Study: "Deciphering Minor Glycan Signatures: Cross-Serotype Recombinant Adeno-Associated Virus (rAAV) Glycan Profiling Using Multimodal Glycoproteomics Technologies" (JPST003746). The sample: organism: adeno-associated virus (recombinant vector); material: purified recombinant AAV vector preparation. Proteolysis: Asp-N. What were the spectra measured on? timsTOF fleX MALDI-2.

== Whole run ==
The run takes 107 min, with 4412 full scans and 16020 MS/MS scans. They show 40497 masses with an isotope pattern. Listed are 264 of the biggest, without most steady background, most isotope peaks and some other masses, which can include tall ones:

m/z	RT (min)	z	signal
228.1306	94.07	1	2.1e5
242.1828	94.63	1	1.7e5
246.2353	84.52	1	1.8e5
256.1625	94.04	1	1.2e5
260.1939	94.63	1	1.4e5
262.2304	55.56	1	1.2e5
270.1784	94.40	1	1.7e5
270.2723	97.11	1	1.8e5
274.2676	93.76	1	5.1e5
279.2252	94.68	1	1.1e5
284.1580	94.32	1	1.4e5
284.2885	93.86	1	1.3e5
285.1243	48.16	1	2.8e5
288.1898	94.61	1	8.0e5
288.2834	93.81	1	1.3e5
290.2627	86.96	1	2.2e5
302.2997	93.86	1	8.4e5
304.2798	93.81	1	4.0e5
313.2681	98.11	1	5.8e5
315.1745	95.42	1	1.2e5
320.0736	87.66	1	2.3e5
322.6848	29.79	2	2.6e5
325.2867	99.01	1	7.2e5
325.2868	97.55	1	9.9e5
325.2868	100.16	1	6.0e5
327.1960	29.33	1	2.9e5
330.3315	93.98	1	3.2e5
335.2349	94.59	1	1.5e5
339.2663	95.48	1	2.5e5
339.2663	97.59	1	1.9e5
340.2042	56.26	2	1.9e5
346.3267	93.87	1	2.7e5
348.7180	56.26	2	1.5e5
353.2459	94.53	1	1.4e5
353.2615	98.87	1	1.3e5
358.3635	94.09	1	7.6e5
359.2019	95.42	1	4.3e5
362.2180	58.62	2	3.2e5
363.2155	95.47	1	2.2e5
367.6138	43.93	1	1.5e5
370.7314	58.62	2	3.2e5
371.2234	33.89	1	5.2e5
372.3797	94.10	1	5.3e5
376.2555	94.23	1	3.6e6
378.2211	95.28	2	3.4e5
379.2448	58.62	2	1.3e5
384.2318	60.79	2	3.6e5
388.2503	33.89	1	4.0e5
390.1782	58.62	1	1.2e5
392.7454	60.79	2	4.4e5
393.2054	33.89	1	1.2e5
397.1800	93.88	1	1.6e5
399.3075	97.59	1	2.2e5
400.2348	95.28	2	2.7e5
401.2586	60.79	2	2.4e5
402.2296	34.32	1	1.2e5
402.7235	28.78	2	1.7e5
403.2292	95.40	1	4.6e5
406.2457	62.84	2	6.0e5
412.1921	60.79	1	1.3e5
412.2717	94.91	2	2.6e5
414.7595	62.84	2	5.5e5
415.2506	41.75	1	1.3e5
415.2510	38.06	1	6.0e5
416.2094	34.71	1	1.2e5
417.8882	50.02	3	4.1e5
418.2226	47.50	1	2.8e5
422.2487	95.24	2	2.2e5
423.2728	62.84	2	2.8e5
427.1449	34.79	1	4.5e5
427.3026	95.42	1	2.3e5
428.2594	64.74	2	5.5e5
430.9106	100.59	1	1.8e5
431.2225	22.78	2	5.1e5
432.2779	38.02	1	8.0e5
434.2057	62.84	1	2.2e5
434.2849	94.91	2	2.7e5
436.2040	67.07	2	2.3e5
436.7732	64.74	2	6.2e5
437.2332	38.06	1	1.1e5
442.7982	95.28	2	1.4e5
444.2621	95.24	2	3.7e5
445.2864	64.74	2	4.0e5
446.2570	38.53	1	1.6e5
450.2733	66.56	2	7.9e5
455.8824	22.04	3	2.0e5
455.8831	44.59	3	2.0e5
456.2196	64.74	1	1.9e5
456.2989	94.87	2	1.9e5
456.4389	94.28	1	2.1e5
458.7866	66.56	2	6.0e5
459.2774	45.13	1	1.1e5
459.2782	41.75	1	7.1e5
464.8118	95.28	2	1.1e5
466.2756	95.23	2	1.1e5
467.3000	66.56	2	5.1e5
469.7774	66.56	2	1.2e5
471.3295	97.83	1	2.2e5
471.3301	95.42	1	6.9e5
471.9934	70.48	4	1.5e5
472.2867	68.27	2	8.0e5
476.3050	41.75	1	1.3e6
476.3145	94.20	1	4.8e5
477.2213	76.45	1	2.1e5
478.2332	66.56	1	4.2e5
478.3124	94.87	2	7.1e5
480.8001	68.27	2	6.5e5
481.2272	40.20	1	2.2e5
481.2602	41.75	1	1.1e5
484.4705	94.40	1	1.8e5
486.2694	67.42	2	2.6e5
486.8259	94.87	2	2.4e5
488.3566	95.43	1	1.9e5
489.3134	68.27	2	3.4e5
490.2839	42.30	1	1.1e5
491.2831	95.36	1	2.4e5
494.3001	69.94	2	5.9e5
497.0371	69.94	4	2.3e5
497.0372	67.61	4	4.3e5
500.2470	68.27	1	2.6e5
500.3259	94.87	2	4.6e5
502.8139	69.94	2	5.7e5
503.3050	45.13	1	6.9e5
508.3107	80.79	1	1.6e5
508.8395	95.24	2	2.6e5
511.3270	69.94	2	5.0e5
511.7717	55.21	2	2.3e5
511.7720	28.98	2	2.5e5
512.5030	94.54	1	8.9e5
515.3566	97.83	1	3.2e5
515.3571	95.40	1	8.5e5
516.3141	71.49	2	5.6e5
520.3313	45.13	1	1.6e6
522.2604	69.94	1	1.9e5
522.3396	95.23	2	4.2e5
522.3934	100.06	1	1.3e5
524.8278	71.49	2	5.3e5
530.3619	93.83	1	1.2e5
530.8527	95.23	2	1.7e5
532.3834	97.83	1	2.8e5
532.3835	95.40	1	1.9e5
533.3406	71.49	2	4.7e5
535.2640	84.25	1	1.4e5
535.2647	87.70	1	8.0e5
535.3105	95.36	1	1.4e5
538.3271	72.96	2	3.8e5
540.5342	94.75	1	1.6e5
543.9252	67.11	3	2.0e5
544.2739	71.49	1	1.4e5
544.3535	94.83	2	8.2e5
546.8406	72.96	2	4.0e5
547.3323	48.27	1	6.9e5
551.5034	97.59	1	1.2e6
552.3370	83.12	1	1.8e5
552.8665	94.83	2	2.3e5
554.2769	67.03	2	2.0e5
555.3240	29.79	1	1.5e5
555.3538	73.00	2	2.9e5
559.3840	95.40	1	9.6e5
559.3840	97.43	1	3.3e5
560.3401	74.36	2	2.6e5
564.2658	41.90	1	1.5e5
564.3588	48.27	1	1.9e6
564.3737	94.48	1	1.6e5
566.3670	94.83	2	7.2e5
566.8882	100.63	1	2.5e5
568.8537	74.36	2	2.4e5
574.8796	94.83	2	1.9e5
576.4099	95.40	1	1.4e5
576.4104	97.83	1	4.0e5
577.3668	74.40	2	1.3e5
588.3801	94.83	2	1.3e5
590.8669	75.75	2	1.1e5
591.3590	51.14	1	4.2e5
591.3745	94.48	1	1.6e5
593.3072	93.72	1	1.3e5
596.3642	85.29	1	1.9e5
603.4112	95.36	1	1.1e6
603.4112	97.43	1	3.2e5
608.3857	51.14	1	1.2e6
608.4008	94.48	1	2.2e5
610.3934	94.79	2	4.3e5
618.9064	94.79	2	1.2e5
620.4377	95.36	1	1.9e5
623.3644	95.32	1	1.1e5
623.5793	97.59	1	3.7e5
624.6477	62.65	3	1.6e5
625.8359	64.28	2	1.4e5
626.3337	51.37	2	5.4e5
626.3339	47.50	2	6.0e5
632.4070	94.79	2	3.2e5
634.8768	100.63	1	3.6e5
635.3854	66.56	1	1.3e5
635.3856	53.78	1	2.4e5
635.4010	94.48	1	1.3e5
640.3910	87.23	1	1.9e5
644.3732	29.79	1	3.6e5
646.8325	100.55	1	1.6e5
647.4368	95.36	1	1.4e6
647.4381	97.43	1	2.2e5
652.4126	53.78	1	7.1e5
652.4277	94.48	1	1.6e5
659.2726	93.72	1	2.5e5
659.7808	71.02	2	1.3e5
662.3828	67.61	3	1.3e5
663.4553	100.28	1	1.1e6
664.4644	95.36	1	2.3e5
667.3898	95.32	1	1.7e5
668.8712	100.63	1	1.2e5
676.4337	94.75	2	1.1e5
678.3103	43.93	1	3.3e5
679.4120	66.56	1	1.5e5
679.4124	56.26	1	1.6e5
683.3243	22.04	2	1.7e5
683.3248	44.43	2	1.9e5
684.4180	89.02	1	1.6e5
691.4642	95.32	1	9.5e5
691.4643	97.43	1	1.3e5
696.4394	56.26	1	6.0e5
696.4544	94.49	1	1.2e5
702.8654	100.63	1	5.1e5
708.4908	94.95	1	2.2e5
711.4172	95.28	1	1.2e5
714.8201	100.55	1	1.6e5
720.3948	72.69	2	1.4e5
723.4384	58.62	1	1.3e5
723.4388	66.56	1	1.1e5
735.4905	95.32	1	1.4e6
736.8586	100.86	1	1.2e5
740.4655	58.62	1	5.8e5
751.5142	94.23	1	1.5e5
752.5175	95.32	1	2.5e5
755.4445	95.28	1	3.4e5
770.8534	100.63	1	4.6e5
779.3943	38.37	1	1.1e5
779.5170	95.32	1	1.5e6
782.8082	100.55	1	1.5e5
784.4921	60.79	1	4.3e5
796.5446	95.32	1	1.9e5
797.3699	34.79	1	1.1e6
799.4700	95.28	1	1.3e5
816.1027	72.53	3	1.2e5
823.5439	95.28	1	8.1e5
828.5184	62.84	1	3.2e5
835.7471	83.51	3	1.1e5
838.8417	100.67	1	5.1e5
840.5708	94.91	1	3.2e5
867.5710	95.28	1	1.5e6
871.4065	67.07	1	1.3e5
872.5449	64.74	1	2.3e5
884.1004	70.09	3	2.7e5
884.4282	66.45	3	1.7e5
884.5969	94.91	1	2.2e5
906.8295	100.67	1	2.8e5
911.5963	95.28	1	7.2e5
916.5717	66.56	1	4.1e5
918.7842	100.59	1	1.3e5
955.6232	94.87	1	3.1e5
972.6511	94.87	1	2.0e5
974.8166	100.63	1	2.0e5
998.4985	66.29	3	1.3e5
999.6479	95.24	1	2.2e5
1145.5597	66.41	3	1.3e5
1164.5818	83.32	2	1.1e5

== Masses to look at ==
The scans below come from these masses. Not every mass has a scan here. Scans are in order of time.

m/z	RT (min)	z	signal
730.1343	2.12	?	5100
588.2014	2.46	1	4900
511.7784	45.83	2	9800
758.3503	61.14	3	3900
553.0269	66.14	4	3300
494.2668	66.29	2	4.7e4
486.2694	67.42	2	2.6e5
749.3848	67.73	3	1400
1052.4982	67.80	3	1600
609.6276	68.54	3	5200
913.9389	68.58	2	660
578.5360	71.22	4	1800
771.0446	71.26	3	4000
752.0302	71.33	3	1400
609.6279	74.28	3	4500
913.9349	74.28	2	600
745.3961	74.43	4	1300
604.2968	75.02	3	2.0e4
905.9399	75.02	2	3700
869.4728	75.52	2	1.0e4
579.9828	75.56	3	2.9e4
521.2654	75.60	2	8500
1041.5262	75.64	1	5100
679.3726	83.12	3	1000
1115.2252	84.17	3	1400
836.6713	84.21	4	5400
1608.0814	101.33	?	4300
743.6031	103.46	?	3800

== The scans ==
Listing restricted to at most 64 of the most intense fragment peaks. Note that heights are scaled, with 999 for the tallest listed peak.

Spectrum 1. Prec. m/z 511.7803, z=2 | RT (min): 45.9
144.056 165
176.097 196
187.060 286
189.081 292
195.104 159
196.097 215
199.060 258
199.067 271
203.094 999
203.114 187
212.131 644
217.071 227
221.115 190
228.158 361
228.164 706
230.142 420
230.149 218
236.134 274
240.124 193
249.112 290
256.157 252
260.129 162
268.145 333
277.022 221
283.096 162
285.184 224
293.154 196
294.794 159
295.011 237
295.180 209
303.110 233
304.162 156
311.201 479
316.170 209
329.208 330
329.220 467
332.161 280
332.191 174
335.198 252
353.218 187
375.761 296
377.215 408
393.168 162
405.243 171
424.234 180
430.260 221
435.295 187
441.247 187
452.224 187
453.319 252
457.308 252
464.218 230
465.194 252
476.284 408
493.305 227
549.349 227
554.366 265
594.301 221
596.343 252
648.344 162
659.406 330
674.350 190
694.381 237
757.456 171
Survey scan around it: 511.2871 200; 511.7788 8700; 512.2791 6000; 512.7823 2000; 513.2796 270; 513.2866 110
Assigned peaks: none
What it could be: unknown

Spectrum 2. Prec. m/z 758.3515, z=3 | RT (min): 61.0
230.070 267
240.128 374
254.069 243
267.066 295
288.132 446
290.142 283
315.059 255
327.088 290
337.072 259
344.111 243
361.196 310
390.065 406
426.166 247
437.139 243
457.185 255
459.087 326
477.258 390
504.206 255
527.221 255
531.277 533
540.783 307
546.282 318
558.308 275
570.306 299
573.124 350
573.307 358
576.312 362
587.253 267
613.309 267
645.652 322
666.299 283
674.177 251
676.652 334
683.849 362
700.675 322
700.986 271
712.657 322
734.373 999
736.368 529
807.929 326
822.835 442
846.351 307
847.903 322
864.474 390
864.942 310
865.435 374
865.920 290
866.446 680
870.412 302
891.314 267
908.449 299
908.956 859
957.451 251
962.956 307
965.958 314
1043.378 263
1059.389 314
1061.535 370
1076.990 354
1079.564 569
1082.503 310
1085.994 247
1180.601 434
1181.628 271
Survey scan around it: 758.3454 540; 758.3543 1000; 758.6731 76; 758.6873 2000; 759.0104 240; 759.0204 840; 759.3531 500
Assigned peaks: 327.088 [b3-17], 531.277 [y10-18^2], 573.307 [y5], 683.849 [y12^2], 734.373 [y13^2], 736.368 [y6], 864.474 [y7], 864.942 [y15^2], 908.449 [y16^2], 1061.535 [y10-18], 1079.564 [y10], 1180.601 [y11]
What it could be:
1. DNNNSNFTWTGASKYNLNGR - fairly confident

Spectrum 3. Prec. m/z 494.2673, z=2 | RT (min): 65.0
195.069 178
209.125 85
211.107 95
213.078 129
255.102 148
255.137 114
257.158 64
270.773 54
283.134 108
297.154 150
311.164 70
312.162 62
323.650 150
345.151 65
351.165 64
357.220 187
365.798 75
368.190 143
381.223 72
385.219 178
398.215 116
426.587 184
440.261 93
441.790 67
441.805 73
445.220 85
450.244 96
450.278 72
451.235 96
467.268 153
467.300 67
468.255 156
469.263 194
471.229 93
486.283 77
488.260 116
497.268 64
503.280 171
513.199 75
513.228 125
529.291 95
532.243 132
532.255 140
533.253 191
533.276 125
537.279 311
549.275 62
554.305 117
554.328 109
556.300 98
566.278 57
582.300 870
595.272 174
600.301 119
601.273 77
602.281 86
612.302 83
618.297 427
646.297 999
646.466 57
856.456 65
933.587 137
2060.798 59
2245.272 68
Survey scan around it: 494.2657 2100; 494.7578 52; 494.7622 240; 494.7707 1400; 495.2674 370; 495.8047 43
Assigned peaks: 323.650 [b5^2], 357.220 [a3], 368.190 [b3-17], 385.219 [b3], 468.255 [b4-64], 532.255 [b4], 582.300 [b5-64], 646.297 [b5]
What it could be:
1. DRLM[+15.9949]NPLI - leaning

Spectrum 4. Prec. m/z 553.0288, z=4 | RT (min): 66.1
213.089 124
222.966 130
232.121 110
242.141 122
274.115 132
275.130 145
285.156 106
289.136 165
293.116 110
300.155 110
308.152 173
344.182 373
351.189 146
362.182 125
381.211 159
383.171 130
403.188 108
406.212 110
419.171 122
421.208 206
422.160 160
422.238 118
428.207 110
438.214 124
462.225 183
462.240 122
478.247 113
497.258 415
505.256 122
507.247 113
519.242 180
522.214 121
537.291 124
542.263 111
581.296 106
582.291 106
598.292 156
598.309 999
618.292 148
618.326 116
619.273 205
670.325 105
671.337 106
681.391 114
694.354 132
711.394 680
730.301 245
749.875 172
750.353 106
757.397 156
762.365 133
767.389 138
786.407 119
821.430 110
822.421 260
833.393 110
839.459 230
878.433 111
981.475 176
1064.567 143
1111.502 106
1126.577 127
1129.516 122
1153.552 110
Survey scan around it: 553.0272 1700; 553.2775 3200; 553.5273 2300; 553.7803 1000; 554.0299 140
Assigned peaks: 670.325 [y11^2], 757.397 [b8], 762.365 [y13^2], 878.433 [y8]
What it could be:
1. DNKGTAVAIC[+45.9877]RRIGIFGQDE - tentative

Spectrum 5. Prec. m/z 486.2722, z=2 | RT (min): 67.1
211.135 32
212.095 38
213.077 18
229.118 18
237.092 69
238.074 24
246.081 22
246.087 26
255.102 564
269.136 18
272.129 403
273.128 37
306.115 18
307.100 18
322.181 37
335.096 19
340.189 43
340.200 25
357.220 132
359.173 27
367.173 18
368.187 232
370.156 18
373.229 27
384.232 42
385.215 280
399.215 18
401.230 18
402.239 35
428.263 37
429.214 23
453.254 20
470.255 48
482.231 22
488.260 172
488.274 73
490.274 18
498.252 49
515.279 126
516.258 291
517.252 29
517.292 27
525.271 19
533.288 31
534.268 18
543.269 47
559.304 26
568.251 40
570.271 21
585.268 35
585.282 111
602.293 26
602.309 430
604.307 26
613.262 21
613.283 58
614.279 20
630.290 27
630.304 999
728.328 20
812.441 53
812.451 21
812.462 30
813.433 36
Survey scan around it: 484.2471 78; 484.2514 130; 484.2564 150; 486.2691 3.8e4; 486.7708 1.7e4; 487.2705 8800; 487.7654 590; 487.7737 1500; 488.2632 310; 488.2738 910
Assigned peaks: 357.220 [a3], 359.173 [int. LMN], 368.187 [b3-17], 385.215 [b3], 401.230 [int. RLM], 498.252 [b4-18], 515.279 [int. RLMN], 516.258 [b4], 602.309 [a5], 613.283 [b5-17], 630.304 [b5]
What it could be:
1. DRLMNPLI - leaning

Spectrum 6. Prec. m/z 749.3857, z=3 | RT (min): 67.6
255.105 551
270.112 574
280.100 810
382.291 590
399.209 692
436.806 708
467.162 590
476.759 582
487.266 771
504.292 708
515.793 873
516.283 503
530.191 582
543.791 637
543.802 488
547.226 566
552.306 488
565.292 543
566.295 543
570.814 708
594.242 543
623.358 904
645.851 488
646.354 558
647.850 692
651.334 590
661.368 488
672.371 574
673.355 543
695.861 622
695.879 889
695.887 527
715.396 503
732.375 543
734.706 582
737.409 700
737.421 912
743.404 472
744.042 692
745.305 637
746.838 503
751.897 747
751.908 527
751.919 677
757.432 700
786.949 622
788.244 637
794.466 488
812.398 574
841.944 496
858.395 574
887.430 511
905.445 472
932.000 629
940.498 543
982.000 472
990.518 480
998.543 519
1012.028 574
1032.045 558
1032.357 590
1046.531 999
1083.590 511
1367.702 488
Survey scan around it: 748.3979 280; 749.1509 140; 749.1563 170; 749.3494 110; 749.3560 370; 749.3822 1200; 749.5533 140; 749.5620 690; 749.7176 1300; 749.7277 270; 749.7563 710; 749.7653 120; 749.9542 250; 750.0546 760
Assigned peaks: 255.105 [b2-17], 515.793 [b9^2], 530.191 [y4-17], 547.226 [y4], 841.944 [b15-17^2], 858.395 [y7], 932.000 [b16^2]
What it could be:
1. DRVITTSTRTWALPTYNNH - doubtful

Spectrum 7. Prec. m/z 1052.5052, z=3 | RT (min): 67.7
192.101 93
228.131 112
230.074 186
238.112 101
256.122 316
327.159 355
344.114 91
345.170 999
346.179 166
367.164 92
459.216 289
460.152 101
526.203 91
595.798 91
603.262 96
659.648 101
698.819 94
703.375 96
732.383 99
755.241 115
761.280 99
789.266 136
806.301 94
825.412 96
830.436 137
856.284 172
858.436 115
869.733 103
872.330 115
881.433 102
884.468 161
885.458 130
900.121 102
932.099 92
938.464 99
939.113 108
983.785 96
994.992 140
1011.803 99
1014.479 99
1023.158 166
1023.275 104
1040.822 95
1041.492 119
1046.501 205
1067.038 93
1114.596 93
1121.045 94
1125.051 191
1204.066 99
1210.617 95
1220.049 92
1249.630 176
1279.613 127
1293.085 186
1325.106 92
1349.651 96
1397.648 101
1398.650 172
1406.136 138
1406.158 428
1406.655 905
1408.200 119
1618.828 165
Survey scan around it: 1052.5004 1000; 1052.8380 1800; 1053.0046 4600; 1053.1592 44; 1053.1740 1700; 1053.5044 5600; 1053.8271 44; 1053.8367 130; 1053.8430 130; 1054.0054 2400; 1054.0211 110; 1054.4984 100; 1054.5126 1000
Assigned peaks: 230.074 [b2], 327.159 [y4-18], 344.114 [b3], 345.170 [y4], 459.216 [y5], 789.266 [b7-17], 806.301 [b7], 1046.501 [prec-18^3], 1114.596 [y11], 1125.051 [y21^2], 1210.617 [y12-18], 1349.651 [y25^2], 1397.648 [b25-17^2], 1406.158 [b25^2], 1406.655 [y26^2], 1618.828 [y15]
What it could be:
1. DNNNSNFTWTGASKYNLNGRESIINPGTA - fairly confident

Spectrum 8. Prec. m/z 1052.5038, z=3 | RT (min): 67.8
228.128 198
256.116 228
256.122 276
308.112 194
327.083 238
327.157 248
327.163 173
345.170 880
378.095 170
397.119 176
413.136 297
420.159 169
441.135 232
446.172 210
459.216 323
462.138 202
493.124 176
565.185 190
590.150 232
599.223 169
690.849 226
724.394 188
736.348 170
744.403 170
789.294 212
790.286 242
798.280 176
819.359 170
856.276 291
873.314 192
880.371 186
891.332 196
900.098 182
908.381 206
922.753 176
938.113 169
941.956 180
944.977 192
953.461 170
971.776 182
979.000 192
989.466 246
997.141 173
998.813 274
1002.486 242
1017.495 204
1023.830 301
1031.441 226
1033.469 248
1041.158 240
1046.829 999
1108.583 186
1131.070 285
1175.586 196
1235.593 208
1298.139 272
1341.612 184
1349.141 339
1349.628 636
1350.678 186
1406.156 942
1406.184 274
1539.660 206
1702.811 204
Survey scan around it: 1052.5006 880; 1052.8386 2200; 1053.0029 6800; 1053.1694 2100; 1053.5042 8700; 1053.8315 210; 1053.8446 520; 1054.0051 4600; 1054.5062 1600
Same precursor as scan 7 and at about the same time. Recurring here: that scan's b25^2, y4 and y5.
Assigned peaks: 327.163 [y4-18], 345.170 [y4], 441.135 [b4-17], 459.216 [y5], 789.294 [b7-17], 1046.829 [prec-17^3], 1175.586 [y22^2], 1349.141 [b24^2], 1406.156 [b25^2]
What it could be:
1. DNNNSNFTWTGASKYNLNGRESIINPGTA - tentative

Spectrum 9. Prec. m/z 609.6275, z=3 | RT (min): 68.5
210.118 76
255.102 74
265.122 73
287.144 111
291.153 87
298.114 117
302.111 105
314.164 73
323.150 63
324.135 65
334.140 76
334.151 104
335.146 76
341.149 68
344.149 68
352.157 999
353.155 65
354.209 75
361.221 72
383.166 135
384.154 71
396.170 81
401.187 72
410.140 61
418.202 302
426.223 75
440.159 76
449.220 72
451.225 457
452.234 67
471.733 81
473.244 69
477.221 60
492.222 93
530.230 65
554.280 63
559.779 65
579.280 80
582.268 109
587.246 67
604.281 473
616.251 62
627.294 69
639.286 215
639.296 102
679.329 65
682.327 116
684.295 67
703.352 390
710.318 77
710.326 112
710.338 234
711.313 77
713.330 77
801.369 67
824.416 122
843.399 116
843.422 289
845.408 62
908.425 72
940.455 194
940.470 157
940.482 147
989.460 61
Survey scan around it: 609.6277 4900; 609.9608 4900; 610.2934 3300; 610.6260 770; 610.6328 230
Assigned peaks: 334.151 [b3-18], 352.157 [b3], 418.202 [y3], 451.225 [b4], 582.268 [b5], 587.246 [y4-17], 604.281 [y4], 639.296 [b6], 682.327 [a7], 703.352 [y5], 710.326 [b7], 940.455 [y8-64]
What it could be:
1. DVHVMGALPGM[+15.9949]VWQDR - fairly confident
2. DVHVMGALP[+15.9949]GMVWQDR - doubtful

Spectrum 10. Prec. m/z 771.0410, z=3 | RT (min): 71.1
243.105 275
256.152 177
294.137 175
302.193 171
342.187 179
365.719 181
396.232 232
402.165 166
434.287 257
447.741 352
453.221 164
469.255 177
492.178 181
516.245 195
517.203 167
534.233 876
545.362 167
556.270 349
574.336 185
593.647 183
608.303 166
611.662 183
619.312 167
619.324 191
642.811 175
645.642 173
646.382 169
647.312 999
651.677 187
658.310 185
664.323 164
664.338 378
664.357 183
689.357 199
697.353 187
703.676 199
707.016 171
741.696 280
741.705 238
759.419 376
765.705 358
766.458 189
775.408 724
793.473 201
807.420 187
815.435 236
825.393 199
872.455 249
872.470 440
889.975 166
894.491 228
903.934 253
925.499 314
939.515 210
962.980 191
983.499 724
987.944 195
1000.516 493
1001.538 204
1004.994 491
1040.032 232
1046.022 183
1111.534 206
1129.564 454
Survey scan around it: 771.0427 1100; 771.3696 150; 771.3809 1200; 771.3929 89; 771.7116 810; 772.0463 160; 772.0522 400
Assigned peaks: 342.187 [int. RQG], 453.221 [b7-17^2], 517.203 [b4-17], 534.233 [b4], 556.270 [y10-18^2], 647.312 [b5], 775.408 [b6], 825.393 [b13-17^2], 872.455 [y8], 983.499 [y9-17], 1000.516 [y9], 1111.534 [b18^2], 1129.564 [y10]
What it could be:
1. DDFRIKFEMEQNLRQGVDA - fairly confident

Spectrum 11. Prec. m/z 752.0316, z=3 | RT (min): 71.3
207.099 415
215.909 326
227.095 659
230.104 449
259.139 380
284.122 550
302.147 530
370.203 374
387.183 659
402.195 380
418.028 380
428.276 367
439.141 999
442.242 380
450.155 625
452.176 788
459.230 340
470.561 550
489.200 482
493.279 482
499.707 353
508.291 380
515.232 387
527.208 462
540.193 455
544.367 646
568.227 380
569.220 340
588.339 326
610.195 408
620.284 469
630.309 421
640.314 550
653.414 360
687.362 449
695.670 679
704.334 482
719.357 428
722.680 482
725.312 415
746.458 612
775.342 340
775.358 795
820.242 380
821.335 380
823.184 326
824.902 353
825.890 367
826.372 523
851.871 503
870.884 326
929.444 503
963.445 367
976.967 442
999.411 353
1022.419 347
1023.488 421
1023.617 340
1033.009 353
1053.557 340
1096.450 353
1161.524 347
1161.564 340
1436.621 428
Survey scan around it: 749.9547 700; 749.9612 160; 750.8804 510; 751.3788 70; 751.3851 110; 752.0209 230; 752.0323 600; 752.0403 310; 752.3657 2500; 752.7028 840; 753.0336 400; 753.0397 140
Assigned peaks: none
What it could be: no confident match

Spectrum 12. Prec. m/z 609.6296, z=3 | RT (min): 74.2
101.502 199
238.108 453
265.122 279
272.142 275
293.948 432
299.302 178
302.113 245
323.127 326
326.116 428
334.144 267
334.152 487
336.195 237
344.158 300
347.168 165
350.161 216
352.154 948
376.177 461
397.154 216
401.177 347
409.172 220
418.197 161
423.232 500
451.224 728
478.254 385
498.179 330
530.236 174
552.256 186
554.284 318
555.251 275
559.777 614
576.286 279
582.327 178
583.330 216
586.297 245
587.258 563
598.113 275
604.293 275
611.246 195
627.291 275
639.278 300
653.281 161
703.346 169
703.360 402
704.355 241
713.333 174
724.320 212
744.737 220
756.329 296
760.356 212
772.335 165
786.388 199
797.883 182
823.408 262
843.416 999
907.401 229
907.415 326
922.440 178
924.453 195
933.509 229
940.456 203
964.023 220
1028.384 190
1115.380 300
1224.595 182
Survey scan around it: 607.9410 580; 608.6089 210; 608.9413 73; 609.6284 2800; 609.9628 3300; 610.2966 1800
The same precursor as scan 9, but 6 min later. Shared peaks include scan 9's b3, b4, y3, y4 and y5.
Assigned peaks: 334.152 [b3-18], 352.154 [b3], 401.177 [y3-17], 418.197 [y3], 423.232 [a4], 451.224 [b4], 587.258 [y4-17], 604.293 [y4], 639.278 [b6], 703.346 [y5], 760.356 [b14-18^2], 786.388 [y6-64], 797.883 [y14-18^2], 823.408 [b8], 907.415 [y7], 940.456 [y8-64]
What it could be:
1. DVHVMGALPGM[+15.9949]VWQDR - fairly confident

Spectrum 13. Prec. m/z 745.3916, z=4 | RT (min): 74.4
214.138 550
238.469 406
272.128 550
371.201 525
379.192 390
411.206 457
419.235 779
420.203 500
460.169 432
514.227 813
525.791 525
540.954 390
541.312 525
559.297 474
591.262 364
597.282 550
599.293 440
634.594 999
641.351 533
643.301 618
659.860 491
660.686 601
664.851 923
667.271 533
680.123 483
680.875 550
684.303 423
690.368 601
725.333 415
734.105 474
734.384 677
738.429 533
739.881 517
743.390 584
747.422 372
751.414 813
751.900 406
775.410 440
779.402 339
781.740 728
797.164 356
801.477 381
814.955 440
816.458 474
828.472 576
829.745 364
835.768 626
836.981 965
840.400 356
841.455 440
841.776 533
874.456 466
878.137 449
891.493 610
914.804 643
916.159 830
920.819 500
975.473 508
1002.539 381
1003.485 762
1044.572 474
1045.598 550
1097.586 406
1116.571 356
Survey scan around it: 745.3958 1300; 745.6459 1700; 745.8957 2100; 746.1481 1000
Assigned peaks: 371.201 [b3], 743.390 [b19^3], 751.414 [b13^2], 841.455 [b15-18^2], 874.456 [b8], 878.137 [b22^3], 920.819 [b23^3], 1002.539 [y8], 1116.571 [y9]
What it could be:
1. DRVITTSTRTWALPTYNNHLYKQIS - tentative

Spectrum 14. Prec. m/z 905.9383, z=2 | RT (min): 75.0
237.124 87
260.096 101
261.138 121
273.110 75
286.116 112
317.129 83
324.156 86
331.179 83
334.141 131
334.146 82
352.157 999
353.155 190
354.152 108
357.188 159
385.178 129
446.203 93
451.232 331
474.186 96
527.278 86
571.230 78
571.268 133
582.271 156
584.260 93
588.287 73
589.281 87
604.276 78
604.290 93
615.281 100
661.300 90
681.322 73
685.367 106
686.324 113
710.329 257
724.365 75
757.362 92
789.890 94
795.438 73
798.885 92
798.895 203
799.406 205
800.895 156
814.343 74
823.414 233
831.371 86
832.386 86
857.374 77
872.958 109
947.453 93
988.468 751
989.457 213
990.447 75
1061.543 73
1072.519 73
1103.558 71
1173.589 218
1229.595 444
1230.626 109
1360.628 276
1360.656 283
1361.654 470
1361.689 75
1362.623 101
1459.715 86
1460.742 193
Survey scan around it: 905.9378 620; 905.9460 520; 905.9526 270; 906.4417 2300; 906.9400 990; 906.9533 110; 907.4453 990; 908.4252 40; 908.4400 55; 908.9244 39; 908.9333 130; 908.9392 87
Against scan 9, the neutral mass is about 16.00 Da lighter. Shared peaks include that scan's b3, b4, b5, b7 and y4.
Assigned peaks: 334.146 [b3-18], 352.157 [b3], 451.232 [b4], 571.268 [int. PGMVW], 582.271 [b5], 604.290 [y4], 686.324 [y5-17], 710.329 [b7], 789.890 [y14-18^2], 798.895 [y14^2], 823.414 [b8], 988.468 [y8], 1229.595 [y11], 1360.656 [y12], 1361.654 [y12 M+1], 1459.715 [y13]
What it could be:
1. DVHVMGALPGMVWQDR - fairly confident

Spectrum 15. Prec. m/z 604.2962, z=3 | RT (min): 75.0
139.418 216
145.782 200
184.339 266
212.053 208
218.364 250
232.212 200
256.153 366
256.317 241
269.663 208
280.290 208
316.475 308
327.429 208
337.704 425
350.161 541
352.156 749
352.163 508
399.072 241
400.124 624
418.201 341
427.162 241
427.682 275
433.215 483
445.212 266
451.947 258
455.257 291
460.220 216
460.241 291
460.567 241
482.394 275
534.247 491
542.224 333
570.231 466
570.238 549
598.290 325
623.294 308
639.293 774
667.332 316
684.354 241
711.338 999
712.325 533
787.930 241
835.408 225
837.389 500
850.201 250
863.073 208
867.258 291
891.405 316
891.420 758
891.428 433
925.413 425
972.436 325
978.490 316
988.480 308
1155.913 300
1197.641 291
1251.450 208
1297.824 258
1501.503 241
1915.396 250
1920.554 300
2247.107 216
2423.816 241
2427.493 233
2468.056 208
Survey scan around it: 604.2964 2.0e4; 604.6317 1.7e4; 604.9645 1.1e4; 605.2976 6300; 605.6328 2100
Relative to scan 9, this peptide measures about 15.99 Da lighter. The peaks in common include that scan's b3, b6 and y3.
Assigned peaks: 352.163 [b3], 418.201 [y3], 433.215 [b4-18], 598.290 [prec-18^3], 639.293 [b6], 891.420 [y7], 988.480 [y8]
What it could be:
1. DVHVMGALPGMVWQDR - fairly confident

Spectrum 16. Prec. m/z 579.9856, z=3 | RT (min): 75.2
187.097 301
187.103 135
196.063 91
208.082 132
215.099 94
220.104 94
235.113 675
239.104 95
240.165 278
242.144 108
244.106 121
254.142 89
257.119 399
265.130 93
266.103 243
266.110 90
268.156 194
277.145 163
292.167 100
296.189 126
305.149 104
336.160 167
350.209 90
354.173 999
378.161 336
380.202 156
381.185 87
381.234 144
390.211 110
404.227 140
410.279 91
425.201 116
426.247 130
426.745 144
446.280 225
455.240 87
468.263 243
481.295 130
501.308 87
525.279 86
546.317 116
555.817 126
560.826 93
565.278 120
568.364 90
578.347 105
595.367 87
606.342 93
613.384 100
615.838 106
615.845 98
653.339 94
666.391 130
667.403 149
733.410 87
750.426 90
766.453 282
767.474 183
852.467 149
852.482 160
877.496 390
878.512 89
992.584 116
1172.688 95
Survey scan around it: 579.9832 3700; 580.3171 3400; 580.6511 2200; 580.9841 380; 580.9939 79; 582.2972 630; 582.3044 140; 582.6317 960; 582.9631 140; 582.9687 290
Assigned peaks: 187.103 [a2], 215.099 [b2], 257.119 [y2], 336.160 [y3-18], 354.173 [y3], 378.161 [b3], 426.745 [y7^2], 595.367 [y5], 615.838 [y11-17^2], 666.391 [y6], 852.467 [y7]
What it could be:
1. DVYLQGPIWAKIPHT - fairly confident

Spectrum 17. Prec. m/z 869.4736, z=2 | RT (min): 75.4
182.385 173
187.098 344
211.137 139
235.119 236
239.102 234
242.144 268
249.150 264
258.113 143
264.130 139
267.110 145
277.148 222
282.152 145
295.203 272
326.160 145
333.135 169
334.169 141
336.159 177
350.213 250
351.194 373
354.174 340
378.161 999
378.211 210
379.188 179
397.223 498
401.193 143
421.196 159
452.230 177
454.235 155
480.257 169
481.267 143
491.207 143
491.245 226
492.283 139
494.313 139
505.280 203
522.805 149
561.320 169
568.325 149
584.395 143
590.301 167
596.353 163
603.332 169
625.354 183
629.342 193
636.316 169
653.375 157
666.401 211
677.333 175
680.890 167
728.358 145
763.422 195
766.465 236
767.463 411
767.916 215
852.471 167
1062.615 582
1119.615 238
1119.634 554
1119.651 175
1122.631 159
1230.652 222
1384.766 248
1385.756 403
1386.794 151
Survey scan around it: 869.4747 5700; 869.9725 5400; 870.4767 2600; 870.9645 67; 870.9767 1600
Same neutral mass as scan 16, in a different charge state and at about the same time. Recurring here: scan 16's b3, y3, y6 and y7.
Assigned peaks: 354.174 [y3], 378.161 [b3], 397.223 [int. PIW], 491.245 [b4], 522.805 [y9-18^2], 596.353 [int. PIWAK], 666.401 [y6], 680.890 [y12^2], 852.471 [y7], 1062.615 [y9], 1119.634 [y10], 1230.652 [y11-17], 1384.766 [b12]
What it could be:
1. DVYLQGPIWAKIPHT - confident

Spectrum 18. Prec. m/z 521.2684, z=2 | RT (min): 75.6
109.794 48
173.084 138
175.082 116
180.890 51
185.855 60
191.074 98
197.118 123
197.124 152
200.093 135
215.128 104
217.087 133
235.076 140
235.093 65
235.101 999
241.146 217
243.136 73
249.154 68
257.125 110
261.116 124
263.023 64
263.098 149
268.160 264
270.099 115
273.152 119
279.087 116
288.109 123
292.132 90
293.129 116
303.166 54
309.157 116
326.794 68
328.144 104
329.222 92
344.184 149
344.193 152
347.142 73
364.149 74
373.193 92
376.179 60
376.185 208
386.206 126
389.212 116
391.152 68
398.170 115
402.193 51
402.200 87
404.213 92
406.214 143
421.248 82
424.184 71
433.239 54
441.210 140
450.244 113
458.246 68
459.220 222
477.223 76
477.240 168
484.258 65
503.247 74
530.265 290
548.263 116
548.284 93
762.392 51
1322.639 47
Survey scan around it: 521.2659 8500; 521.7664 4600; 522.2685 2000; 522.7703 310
Assigned peaks: 263.098 [b2], 364.149 [y3-17], 376.185 [b3], 459.220 [b4-18], 477.240 [b4], 530.265 [b5-18], 548.263 [b5], 762.392 [y7-17]
What it could be:
1. DFLTALYQA - fairly confident

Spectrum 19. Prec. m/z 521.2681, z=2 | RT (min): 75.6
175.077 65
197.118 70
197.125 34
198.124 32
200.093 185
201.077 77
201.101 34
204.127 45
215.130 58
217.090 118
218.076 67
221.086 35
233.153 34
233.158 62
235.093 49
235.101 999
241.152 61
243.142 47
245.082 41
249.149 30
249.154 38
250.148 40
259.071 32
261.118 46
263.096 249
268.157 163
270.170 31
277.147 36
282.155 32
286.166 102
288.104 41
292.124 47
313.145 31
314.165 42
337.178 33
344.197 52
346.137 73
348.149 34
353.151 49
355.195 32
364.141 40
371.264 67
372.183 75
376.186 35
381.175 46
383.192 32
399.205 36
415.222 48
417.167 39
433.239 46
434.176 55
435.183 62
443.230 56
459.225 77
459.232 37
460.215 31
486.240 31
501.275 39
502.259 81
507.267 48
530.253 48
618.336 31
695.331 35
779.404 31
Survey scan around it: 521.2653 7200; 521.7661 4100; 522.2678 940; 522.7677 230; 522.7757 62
Assigned peaks: none
What it could be: unidentified

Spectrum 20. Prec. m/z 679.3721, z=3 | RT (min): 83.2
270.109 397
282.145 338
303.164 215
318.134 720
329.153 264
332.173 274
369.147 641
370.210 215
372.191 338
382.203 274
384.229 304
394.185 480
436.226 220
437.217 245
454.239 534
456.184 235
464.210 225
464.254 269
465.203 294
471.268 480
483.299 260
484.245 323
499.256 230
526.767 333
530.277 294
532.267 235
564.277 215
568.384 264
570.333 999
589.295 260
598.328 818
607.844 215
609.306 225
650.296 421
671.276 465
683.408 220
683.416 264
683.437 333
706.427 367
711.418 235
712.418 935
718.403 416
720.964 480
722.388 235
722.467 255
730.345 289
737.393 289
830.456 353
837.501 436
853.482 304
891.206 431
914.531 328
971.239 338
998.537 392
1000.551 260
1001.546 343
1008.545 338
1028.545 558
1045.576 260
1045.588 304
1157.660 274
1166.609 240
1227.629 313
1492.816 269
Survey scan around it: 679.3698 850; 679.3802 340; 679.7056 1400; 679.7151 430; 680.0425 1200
Assigned peaks: 303.164 [y3], 329.153 [b3], 369.147 [b4-17], 499.256 [b5], 570.333 [a6], 598.328 [b6], 683.416 [a7], 711.418 [b7], 1000.551 [a10], 1008.545 [y9], 1028.545 [b10]
What it could be:
1. DGRGLVLPGYKYLGPFNGL - fairly confident

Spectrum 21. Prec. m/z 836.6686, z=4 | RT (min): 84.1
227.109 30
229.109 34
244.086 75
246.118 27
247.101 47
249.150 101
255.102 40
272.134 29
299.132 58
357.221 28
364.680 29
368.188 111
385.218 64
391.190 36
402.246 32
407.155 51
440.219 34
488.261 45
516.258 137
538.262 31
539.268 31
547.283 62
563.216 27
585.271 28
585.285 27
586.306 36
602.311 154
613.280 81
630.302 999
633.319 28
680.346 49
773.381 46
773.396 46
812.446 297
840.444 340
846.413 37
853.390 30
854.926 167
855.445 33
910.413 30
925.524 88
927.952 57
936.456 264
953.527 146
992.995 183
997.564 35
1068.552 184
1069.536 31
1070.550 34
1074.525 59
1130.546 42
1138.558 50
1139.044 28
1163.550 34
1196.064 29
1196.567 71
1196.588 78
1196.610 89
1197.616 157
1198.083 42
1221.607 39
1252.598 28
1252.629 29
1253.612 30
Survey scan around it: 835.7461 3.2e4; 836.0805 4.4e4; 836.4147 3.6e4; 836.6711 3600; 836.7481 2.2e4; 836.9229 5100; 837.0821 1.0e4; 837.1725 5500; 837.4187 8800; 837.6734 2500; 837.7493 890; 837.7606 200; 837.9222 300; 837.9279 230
Assigned peaks: 272.134 [b2], 357.221 [a3], 368.188 [b3-17], 385.218 [b3], 407.155 [int. DQY], 440.219 [y12^3], 488.261 [a4], 516.258 [b4], 547.283 [y5], 586.306 [y6-18], 602.311 [a5], 613.280 [b5-17], 630.302 [b5], 680.346 [b11^2], 773.396 [y14^2], 812.446 [a7], 840.444 [b7], 846.413 [y15-17^2], 854.926 [y15^2], 925.524 [a8], 927.952 [y16-17^2], 936.456 [y16^2], 953.527 [b8], 992.995 [y17^2], 1068.552 [b9], 1074.525 [y18^2], 1138.558 [y19^2], 1196.064 [y20^2], 1196.567 [y20^2 M+1], 1196.610 [b10], 1197.616 [b19-17^2], 1252.598 [y21^2]
What it could be:
1. DRLMNPLIDQYLYYLNRTQNQSGSAQNK - confident
Further peaks fit a co-eluting peptide: DKFFPMSGVMIFGKESAGASNTAL (3+), giving 538.262 [b4], 633.319 [y7], 853.390 [b7], 910.413 [b8], 1253.612 [b11]

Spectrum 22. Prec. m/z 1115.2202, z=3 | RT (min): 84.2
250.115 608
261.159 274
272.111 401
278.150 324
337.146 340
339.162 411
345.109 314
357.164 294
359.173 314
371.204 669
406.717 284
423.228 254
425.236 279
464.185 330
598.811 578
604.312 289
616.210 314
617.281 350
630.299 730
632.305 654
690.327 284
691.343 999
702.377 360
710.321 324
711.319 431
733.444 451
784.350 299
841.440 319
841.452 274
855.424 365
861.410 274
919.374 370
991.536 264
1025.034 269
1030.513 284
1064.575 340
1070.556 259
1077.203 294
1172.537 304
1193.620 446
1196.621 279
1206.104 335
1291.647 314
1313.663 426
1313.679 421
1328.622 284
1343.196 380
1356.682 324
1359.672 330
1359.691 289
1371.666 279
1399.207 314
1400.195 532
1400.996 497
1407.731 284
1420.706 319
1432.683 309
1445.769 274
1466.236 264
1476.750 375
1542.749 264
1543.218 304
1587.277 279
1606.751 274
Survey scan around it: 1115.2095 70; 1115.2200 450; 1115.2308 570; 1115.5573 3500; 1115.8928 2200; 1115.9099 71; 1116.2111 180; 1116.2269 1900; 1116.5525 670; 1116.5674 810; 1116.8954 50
Assigned peaks: 261.159 [y2], 371.204 [y3-18], 598.811 [b10^2], 604.312 [y6], 630.299 [b5], 691.343 [y7], 710.321 [b6-17], 1196.621 [b10], 1206.104 [b19^2], 1359.672 [b11], 1399.207 [b23^2], 1432.683 [y13]
What it could be:
1. DRLMNPLIDQYLYYLNRTQNQSGSAQNK - fairly confident

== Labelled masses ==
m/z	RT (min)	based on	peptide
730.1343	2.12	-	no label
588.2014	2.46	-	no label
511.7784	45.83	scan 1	no label
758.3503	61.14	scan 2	DNNNSNFTWTGASKYNLNGR
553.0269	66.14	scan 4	DNKGTAVAIC[+45.9877]RRIGIFGQDE (uncertain)
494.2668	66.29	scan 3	DRLM[+15.9949]NPLI (uncertain)
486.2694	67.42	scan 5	DRLMNPLI (uncertain)
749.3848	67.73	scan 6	DRVITTSTRTWALPTYNNH (only a guess)
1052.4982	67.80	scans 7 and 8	DNNNSNFTWTGASKYNLNGRESIINPGTA
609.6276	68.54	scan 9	DVHVMGALPGM[+15.9949]VWQDR (site uncertain)
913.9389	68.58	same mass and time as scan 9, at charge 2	DVHVMGALPGM[+15.9949]VWQDR (site uncertain)
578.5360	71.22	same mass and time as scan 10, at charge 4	DDFRIKFEMEQNLRQGVDA
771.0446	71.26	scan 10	DDFRIKFEMEQNLRQGVDA
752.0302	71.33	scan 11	no label
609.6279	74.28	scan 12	DVHVMGALPGM[+15.9949]VWQDR
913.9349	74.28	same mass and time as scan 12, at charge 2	DVHVMGALPGM[+15.9949]VWQDR
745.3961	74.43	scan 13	DRVITTSTRTWALPTYNNHLYKQIS (uncertain)
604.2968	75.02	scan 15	DVHVMGALPGMVWQDR
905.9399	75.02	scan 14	DVHVMGALPGMVWQDR
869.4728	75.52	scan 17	DVYLQGPIWAKIPHT
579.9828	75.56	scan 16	DVYLQGPIWAKIPHT
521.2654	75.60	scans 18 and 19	DFLTALYQA
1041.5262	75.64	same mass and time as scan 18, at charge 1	DFLTALYQA
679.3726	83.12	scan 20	DGRGLVLPGYKYLGPFNGL
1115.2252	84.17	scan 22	DRLMNPLIDQYLYYLNRTQNQSGSAQNK
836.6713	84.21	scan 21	DRLMNPLIDQYLYYLNRTQNQSGSAQNK
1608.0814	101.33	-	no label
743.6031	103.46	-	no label